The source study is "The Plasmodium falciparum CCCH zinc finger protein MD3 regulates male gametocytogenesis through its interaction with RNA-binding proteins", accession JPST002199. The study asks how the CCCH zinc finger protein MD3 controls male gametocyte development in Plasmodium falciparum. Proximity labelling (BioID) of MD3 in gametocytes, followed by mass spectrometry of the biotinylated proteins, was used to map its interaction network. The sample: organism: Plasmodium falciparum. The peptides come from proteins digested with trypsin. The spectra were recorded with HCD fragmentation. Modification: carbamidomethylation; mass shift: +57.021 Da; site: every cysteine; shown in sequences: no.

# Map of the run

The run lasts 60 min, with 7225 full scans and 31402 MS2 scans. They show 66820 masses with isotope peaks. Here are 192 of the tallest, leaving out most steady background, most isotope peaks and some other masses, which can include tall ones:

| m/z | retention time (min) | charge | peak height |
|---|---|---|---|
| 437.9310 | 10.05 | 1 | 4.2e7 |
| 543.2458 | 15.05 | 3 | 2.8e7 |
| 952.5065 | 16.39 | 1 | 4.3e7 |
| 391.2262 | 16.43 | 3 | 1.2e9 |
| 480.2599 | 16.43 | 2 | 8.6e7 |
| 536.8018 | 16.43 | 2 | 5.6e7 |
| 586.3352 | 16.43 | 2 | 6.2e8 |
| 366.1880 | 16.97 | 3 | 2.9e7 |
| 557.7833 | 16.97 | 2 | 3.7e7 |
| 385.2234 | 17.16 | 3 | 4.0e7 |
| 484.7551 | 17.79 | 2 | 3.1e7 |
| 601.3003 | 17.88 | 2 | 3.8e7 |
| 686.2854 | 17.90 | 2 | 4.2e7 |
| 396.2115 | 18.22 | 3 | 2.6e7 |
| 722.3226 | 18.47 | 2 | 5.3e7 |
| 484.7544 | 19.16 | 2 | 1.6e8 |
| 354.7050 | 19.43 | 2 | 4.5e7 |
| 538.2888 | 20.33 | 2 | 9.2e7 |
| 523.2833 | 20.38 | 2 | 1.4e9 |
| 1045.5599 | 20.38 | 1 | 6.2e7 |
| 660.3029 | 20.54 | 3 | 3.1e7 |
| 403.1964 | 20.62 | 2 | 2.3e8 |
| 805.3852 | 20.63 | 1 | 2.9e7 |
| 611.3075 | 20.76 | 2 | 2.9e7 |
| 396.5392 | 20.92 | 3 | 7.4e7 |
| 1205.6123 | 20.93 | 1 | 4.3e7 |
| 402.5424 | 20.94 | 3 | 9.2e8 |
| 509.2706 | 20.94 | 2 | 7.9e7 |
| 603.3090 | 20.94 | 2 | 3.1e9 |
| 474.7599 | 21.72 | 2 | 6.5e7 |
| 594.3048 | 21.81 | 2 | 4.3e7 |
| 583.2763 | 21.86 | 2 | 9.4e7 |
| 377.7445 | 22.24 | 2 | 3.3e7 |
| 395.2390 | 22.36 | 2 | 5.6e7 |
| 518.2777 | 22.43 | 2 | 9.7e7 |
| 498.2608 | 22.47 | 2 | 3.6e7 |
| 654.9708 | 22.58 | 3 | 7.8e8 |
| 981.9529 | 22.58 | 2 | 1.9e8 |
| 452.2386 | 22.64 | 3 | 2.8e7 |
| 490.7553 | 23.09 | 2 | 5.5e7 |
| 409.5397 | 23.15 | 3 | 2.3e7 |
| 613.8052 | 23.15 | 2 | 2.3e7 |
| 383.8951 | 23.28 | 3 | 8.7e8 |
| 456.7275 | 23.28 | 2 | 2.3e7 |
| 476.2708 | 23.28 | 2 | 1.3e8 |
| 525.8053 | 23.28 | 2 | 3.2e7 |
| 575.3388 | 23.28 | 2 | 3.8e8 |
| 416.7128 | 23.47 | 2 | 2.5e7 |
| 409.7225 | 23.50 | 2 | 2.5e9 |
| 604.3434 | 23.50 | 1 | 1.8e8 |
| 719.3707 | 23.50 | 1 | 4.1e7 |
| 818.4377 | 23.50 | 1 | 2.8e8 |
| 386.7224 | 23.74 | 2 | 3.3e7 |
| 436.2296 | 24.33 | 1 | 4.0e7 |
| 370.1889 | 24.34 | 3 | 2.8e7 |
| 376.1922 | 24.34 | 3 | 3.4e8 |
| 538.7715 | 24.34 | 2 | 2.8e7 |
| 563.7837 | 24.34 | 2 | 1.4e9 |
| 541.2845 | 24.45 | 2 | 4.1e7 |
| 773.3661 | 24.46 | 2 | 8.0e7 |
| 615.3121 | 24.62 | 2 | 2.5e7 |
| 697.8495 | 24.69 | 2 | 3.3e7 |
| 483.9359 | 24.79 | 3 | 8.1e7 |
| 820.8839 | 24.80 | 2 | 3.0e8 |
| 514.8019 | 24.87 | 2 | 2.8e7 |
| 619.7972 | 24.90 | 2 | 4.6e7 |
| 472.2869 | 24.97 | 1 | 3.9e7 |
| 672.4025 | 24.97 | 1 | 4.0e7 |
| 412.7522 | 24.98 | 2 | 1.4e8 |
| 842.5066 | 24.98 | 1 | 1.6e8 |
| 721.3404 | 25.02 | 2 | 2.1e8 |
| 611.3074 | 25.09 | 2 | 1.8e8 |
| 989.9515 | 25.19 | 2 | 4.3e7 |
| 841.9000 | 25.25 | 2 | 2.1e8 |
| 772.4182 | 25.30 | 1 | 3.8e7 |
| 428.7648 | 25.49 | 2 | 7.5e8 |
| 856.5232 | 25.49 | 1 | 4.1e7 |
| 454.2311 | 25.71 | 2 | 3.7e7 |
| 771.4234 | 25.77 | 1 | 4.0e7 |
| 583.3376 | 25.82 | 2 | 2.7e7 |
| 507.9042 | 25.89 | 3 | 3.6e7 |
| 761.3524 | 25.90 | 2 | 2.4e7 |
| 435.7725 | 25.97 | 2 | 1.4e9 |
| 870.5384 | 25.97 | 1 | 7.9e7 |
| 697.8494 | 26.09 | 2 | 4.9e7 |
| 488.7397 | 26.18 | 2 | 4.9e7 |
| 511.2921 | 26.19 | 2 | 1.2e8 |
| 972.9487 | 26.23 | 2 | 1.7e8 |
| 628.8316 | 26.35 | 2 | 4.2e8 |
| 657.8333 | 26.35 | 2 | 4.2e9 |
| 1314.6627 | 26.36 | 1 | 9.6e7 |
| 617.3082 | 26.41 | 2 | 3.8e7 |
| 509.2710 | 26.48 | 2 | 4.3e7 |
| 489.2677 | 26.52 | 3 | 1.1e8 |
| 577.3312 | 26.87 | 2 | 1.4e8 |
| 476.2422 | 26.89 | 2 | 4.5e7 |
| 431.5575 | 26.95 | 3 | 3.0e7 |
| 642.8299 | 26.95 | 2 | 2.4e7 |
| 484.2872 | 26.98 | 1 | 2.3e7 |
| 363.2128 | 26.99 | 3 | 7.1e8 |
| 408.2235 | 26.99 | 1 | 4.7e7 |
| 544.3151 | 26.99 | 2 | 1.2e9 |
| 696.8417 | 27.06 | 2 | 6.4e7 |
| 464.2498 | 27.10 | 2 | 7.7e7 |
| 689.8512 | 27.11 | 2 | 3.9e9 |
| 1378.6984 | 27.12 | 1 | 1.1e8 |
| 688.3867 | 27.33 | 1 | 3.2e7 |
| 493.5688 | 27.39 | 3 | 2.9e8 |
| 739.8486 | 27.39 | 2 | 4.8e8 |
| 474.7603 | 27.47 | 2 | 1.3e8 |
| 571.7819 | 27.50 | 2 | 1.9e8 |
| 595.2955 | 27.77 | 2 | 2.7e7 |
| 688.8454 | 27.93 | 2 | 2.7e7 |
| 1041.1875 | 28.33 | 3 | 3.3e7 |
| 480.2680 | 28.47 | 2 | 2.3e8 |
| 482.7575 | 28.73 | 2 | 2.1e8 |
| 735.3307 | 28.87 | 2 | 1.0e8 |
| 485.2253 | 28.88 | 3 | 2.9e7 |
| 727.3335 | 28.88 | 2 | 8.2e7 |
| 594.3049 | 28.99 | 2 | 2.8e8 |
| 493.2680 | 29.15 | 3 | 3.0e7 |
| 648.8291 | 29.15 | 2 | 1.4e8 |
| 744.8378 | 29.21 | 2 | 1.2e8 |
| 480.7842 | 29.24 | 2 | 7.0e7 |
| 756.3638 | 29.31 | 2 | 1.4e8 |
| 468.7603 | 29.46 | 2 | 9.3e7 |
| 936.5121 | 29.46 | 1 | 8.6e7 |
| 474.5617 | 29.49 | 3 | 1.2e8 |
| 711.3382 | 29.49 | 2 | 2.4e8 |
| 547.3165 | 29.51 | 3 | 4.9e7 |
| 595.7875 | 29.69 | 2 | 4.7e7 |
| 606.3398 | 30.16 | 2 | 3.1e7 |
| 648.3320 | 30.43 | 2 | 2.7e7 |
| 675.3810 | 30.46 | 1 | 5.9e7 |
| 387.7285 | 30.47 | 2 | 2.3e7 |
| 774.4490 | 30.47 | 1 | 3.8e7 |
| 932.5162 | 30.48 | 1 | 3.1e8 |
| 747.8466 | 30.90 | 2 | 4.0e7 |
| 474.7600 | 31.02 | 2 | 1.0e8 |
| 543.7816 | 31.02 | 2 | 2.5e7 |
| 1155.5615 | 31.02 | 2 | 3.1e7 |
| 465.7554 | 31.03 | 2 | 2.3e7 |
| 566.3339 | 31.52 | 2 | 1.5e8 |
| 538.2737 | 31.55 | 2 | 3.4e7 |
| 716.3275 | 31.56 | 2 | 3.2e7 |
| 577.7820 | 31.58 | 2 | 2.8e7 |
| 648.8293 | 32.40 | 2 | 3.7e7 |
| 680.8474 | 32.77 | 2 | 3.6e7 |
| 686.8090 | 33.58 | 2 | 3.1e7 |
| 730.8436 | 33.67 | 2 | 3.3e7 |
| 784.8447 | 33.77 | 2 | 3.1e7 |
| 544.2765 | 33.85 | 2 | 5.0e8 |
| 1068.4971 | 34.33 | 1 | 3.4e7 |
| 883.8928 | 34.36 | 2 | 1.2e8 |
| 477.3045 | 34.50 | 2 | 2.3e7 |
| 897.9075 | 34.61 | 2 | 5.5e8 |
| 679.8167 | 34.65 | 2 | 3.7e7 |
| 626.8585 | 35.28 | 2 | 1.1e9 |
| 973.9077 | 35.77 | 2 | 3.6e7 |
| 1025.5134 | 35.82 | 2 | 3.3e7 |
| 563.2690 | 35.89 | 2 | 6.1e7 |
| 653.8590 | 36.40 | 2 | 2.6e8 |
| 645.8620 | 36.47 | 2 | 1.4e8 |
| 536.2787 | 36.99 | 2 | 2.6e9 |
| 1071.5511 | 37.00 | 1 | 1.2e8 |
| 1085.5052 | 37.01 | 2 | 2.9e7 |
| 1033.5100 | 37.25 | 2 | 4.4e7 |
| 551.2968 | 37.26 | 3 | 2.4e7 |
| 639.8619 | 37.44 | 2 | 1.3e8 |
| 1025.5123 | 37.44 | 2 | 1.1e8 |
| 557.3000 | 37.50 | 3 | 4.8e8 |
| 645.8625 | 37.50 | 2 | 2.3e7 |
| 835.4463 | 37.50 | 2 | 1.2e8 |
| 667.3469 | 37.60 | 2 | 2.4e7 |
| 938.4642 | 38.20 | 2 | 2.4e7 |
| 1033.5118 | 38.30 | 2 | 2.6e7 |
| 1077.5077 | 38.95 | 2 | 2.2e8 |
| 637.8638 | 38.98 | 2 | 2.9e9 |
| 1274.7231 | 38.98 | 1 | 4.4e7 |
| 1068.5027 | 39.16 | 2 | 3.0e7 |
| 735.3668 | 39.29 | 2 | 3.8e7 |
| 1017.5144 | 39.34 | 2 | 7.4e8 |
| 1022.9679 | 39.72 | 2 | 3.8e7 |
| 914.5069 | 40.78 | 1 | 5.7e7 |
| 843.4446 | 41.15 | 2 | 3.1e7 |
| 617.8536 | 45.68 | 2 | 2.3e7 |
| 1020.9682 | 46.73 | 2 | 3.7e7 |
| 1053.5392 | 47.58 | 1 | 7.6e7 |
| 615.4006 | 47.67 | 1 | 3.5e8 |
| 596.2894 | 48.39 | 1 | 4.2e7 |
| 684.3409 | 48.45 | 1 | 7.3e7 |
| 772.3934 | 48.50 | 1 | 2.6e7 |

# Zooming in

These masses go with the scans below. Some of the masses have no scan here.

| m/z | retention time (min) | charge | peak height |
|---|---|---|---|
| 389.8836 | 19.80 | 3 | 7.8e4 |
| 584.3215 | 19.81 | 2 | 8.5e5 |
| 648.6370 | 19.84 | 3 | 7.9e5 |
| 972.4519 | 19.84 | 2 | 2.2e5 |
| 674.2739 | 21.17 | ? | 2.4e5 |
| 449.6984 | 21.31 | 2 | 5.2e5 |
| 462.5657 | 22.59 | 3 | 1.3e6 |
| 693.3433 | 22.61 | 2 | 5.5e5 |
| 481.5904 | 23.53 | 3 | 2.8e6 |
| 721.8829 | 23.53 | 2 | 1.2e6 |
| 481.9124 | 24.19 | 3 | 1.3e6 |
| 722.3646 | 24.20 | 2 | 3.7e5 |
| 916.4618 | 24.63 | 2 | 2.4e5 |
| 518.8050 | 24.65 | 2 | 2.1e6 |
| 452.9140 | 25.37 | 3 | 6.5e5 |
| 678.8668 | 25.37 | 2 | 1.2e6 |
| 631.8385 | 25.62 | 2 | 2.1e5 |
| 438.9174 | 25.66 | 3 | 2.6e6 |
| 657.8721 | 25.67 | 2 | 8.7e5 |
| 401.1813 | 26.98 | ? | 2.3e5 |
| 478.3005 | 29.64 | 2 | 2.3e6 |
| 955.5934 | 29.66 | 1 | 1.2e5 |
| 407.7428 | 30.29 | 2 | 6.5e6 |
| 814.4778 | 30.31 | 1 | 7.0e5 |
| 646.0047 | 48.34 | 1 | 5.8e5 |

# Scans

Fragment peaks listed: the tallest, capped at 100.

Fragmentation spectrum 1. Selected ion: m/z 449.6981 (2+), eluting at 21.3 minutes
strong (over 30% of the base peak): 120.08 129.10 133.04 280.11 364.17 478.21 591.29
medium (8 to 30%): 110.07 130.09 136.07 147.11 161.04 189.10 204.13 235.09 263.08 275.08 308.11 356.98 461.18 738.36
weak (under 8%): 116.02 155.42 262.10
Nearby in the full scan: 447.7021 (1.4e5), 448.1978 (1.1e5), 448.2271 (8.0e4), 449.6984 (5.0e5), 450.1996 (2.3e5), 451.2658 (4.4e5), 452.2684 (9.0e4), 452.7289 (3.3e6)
Rank 1: CFLNCGK - 0.99
Identified fragments: 147.11 y(1) | 204.13 y(2) | 364.17 y(3) | 478.21 y(4) | 591.29 y(5) | 738.36 y(6) | 308.11 b(2) | 129.10 y(1)-H2O | 130.09 y(1)-NH3 | 461.18 y(4)-NH3 | 133.04 a(1) | 280.11 a(2) | 275.08 NC internal | 120.08 immonium F

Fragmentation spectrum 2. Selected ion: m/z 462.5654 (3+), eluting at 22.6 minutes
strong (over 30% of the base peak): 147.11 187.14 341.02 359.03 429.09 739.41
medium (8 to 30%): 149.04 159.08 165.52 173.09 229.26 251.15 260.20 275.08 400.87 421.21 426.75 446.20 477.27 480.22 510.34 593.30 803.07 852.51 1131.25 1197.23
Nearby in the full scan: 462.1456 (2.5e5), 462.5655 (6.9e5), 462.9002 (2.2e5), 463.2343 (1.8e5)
Rank 1: NCSATINDHLIK - 0.99
Identified fragments: 147.11 y(1) | 260.20 y(2) | 187.14 y(3)++ | 510.34 y(4) | 739.41 y(6) | 852.51 y(7) | 426.75 y(7)++ | 477.27 y(8)++ | 275.08 b(2) | 159.08 SA internal | 173.09 AT internal | 251.15 HL internal | 480.22 INDH internal

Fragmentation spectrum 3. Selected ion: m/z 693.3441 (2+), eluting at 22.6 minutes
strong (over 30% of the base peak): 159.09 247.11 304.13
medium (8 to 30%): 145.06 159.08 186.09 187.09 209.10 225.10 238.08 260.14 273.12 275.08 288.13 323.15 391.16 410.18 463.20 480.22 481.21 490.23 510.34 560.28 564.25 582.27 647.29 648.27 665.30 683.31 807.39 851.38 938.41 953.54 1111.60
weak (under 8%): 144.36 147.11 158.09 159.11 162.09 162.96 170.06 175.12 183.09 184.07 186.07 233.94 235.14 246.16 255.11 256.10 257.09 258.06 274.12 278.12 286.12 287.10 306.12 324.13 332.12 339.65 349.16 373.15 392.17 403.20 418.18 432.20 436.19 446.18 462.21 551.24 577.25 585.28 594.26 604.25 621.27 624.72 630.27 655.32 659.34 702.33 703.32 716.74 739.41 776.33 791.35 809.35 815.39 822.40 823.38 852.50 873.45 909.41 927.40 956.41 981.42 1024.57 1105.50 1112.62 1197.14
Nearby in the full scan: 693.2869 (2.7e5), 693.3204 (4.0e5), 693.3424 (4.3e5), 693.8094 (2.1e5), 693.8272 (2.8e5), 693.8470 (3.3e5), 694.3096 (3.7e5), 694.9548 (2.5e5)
The same neutral mass as scan 2, at another charge and at about the same time. Recurring here: that scan's b(2), y(1), y(4), y(6) and y(7).
Rank 1: NCSATINDHLIK - 0.90
Identified fragments: 147.11 y(1) | 510.34 y(4) | 739.41 y(6) | 852.50 y(7) | 953.54 y(8) | 1024.57 y(9) | 1111.60 y(10) | 275.08 b(2) | 647.29 b(6) | 258.06 b(2)-NH3 | 630.27 b(6)-NH3

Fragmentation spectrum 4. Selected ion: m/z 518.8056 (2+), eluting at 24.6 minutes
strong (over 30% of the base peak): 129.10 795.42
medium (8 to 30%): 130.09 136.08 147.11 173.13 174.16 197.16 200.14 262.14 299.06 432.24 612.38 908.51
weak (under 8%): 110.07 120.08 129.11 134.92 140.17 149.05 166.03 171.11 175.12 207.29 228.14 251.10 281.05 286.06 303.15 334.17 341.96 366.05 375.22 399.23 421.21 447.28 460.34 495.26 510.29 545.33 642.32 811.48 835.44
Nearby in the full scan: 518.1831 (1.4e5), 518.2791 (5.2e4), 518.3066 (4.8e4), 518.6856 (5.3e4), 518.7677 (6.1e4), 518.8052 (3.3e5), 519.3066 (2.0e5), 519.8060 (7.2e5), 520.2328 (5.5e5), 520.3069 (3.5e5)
Rank 1: KISYIGLDK - 0.99
Identified fragments: 147.11 y(1) | 262.14 y(2) | 375.22 y(3) | 432.24 y(4) | 545.33 y(5) | 795.42 y(7) | 908.51 y(8) | 129.10 y(1)-H2O | 130.09 y(1)-NH3 | 510.29 precursor-NH3++ | 421.21 SYIG internal | 136.08 immonium Y

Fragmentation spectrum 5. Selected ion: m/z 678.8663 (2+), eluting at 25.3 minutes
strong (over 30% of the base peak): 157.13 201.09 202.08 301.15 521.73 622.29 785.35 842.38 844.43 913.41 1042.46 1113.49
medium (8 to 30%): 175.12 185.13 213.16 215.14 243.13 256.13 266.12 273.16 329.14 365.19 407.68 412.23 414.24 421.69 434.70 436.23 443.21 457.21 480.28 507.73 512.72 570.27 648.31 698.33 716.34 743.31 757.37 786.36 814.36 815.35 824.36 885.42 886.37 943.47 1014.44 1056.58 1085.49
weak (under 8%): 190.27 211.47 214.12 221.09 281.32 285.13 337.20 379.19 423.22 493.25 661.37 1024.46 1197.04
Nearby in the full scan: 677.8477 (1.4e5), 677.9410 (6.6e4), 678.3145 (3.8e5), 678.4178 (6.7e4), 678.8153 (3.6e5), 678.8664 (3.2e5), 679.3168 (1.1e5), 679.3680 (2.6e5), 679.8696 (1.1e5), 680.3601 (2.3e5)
Rank 1: SNVLVPSTFHQK - 0.90
Identified fragments: 412.23 y(3) | 844.43 y(7) | 1056.58 y(9) | 202.08 b(2) | 301.15 b(3) | 414.24 b(4) | 365.19 y(6)-H2O++ | 273.16 a(3) | 570.27 PSTFH internal

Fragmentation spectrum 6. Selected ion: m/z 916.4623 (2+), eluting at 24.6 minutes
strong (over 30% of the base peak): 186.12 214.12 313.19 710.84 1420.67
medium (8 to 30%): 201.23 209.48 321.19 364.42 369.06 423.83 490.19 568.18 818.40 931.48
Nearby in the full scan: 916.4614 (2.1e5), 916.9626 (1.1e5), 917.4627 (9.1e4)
Rank 1: NVVVPYNDIGNKNEEK - 0.90
Identified fragments: 818.40 y(7) | 931.48 y(8) | 1420.67 y(12) | 710.84 y(12)++ | 214.12 b(2) | 313.19 b(3) | 186.12 a(2) | 490.19 PYND internal

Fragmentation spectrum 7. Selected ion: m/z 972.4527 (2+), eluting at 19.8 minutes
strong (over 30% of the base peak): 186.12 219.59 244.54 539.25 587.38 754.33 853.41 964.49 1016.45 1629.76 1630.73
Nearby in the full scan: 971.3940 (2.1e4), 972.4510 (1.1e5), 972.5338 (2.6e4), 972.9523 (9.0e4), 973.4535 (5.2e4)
Rank 1: EGKPSENSVYVNTYNDK - 0.90
Identified fragments: 539.25 y(4) | 754.33 y(6) | 853.41 y(7) | 1016.45 y(8) | 1629.76 y(14) | 186.12 GK internal

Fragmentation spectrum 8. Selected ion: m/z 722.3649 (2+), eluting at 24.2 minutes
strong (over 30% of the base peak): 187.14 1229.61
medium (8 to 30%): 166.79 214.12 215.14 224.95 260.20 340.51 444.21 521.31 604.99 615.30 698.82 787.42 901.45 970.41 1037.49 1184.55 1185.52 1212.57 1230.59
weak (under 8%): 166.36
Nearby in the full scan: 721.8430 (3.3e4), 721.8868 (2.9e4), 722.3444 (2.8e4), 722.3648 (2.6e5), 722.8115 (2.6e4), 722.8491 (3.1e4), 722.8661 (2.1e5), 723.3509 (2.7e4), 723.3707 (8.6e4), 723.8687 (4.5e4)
Rank 1: TLNDVNHENFIK - 0.99
Identified fragments: 260.20 y(2) | 521.31 y(4) | 787.42 y(6) | 901.45 y(7) | 1229.61 y(10) | 615.30 y(10)++ | 215.14 b(2) | 444.21 b(4) | 1184.55 b(10) | 1212.57 y(10)-NH3 | 187.14 a(2)

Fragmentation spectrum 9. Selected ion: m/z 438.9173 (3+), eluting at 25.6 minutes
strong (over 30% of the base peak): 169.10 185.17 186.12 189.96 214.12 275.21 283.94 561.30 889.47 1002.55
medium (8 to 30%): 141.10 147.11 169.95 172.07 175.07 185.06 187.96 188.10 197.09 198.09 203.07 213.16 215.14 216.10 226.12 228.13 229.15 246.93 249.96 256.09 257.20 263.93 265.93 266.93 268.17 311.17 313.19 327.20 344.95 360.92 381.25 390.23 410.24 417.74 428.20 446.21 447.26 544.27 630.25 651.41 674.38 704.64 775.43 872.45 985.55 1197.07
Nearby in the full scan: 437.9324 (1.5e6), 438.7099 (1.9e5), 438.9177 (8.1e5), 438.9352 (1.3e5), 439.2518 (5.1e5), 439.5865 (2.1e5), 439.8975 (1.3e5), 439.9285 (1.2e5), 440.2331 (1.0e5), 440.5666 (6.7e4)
Rank 1: VNVLNTLNGDKK - 0.99
Identified fragments: 147.11 y(1) | 275.21 y(2) | 390.23 y(3) | 447.26 y(4) | 561.30 y(5) | 674.38 y(6) | 775.43 y(7) | 889.47 y(8) | 1002.55 y(9) | 214.12 b(2) | 313.19 b(3) | 257.20 y(2)-H2O | 544.27 y(5)-NH3 | 872.45 y(8)-NH3 | 197.09 b(2)-NH3 | 186.12 a(2) | 172.07 NG internal | 185.17 VL-CO internal | 188.10 NT-CO internal | 198.09 NT-H2O internal | 213.16 VL internal | 216.10 NT internal | 228.13 LN internal | 327.20 NVL internal

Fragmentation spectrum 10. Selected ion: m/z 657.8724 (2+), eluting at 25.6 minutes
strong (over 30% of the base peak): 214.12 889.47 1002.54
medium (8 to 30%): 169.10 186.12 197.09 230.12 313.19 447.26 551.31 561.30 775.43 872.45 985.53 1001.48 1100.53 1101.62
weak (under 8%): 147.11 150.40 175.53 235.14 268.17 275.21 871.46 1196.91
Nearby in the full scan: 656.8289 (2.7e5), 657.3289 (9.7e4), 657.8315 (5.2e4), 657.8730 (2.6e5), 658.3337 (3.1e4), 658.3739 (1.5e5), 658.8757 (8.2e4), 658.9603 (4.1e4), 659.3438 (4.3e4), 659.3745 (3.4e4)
Same neutral mass as scan 9, at another charge and at about the same time. Recurring here: scan 9's b(3), y(1), y(2), y(4), y(5), y(7), y(8) and y(9).
Rank 1: VNVLNTLNGDKK - 0.99
Identified fragments: 147.11 y(1) | 275.21 y(2) | 447.26 y(4) | 561.30 y(5) | 775.43 y(7) | 889.47 y(8) | 1002.54 y(9) | 1101.62 y(10) | 551.31 y(10)++ | 214.12 b(2) | 313.19 b(3) | 871.46 y(8)-H2O | 872.45 y(8)-NH3 | 985.53 y(9)-NH3 | 197.09 b(2)-NH3 | 186.12 a(2)

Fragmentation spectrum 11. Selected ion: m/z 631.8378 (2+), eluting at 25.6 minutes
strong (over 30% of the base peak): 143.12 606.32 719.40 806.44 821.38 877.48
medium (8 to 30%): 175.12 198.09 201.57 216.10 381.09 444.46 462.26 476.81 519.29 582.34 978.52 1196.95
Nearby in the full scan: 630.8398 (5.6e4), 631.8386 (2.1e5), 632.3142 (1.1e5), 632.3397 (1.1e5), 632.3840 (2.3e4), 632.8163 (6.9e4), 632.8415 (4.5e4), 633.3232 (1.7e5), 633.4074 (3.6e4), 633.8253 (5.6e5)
Rank 1: GINTASISGSISR - 0.99
Identified fragments: 175.12 y(1) | 462.26 y(4) | 519.29 y(5) | 606.32 y(6) | 719.40 y(7) | 806.44 y(8) | 877.48 y(9) | 978.52 y(10) | 143.12 a(2)

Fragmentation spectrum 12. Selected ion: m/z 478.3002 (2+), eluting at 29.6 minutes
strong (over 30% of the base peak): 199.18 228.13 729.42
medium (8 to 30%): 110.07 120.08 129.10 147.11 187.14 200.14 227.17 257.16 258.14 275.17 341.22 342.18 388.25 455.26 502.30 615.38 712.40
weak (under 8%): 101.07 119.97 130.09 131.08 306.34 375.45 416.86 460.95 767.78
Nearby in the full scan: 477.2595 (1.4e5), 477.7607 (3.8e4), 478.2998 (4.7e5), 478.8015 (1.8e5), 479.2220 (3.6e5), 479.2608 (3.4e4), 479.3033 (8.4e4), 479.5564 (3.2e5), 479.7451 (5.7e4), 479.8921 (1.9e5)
Rank 1: LINLNIQK - 0.99
Identified fragments: 147.11 y(1) | 275.17 y(2) | 388.25 y(3) | 502.30 y(4) | 615.38 y(5) | 729.42 y(6) | 227.17 b(2) | 341.22 b(3) | 129.10 y(1)-H2O | 130.09 y(1)-NH3 | 257.16 y(2)-H2O | 258.14 y(2)-NH3 | 712.40 y(6)-NH3 | 199.18 a(2) | 200.14 IN-CO internal | 228.13 IN internal | 342.18 NLN internal | 455.26 INLN internal | 101.07 immonium Q

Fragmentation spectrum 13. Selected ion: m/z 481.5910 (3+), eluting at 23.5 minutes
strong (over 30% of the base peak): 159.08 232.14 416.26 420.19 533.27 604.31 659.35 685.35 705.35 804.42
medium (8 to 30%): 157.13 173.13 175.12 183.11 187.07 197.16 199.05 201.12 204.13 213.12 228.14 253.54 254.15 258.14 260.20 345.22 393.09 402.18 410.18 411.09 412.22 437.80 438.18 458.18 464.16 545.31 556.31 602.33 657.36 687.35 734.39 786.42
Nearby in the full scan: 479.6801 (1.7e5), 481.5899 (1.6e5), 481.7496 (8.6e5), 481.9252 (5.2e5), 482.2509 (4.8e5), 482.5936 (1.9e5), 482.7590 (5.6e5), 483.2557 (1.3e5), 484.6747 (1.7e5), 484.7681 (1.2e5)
Rank 1: KVNVDEVGGEALGR - 0.99
Identified fragments: 175.12 y(1) | 232.14 y(2) | 345.22 y(3) | 416.26 y(4) | 545.31 y(5) | 602.33 y(6) | 659.35 y(7) | 556.31 b(5) | 685.35 b(6) | 412.22 b(8)-H2O++

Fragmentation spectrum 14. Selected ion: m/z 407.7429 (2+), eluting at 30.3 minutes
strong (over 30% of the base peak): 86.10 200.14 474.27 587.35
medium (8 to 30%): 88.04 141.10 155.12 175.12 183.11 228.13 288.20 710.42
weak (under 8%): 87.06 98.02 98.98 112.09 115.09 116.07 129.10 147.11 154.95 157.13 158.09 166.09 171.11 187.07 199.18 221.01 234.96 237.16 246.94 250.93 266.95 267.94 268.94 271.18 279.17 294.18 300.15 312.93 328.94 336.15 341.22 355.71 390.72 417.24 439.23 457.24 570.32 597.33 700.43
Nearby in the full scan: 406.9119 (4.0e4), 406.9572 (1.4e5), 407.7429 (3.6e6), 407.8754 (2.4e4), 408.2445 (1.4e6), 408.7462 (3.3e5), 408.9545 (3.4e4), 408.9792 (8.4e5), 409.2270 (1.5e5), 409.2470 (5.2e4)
Rank 1: NILGELR - 0.99
Identified fragments: 175.12 y(1) | 288.20 y(2) | 417.24 y(3) | 474.27 y(4) | 587.35 y(5) | 294.18 y(5)++ | 700.43 y(6) | 228.13 b(2) | 341.22 b(3) | 158.09 y(1)-NH3 | 271.18 y(2)-NH3 | 457.24 y(4)-NH3 | 570.32 y(5)-NH3 | 87.06 a(1) | 200.14 a(2) | 171.11 LG internal | 187.07 GE internal | 300.15 LGE internal | 86.10 immonium L/I | 112.09 immonium R-NH3

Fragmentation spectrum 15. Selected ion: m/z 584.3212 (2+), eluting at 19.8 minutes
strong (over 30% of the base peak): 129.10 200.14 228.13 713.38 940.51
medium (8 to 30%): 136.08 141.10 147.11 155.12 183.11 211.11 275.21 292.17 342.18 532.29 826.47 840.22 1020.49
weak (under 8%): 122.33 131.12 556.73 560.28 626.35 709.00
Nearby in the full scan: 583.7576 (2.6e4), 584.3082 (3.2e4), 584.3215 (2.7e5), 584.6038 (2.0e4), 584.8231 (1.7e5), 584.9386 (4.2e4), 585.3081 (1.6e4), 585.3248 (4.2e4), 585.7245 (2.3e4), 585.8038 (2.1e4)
Rank 1: NLNISSTYKK - 0.99
Identified fragments: 147.11 y(1) | 275.21 y(2) | 626.35 y(5) | 713.38 y(6) | 826.47 y(7) | 940.51 y(8) | 228.13 b(2) | 342.18 b(3) | 129.10 y(1)-H2O | 211.11 b(2)-NH3 | 200.14 a(2) | 292.17 YK internal | 136.08 immonium Y

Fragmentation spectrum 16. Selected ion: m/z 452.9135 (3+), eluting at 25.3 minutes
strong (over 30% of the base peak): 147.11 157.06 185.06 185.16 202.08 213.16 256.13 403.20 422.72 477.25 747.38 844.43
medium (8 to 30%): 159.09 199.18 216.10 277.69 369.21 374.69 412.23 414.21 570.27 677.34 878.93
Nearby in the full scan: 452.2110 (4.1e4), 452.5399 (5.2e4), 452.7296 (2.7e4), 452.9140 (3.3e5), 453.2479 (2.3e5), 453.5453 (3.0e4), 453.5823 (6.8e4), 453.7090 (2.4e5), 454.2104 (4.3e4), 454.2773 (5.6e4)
Same neutral mass as scan 5, at another charge and at about the same time. Recurring here: scan 5's b(2), y(3) and y(7).
Rank 1: SNVLVPSTFHQK - 0.90
Identified fragments: 147.11 y(1) | 412.23 y(3) | 747.38 y(6) | 844.43 y(7) | 422.72 y(7)++ | 202.08 b(2) | 414.21 y(7)-NH3++ | 185.06 b(2)-NH3 | 185.16 VL-CO internal | 213.16 VL internal

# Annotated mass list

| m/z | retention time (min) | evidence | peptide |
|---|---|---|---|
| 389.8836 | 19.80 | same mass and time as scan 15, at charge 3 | NLNISSTYKK |
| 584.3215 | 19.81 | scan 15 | NLNISSTYKK |
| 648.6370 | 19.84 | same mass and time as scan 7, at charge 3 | EGKPSENSVYVNTYNDK |
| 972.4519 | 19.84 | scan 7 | EGKPSENSVYVNTYNDK |
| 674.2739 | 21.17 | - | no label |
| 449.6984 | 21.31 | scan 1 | CFLNCGK |
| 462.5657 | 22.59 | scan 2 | NCSATINDHLIK |
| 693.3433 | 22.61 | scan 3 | NCSATINDHLIK |
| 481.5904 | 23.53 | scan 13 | KVNVDEVGGEALGR |
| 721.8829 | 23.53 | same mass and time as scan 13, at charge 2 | KVNVDEVGGEALGR |
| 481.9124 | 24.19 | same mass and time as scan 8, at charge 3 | TLNDVNHENFIK |
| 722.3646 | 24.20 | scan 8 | TLNDVNHENFIK |
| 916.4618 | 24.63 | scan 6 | NVVVPYNDIGNKNEEK |
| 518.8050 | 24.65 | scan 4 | KISYIGLDK |
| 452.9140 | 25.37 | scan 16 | SNVLVPSTFHQK |
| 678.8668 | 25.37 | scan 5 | SNVLVPSTFHQK |
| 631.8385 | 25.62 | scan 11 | GINTASISGSISR |
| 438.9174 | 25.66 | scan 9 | VNVLNTLNGDKK |
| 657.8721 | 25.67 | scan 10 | VNVLNTLNGDKK |
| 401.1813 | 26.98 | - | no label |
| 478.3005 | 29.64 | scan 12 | LINLNIQK |
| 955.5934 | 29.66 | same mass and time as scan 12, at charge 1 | LINLNIQK |
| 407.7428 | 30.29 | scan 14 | NILGELR |
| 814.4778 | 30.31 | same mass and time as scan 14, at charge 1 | NILGELR |
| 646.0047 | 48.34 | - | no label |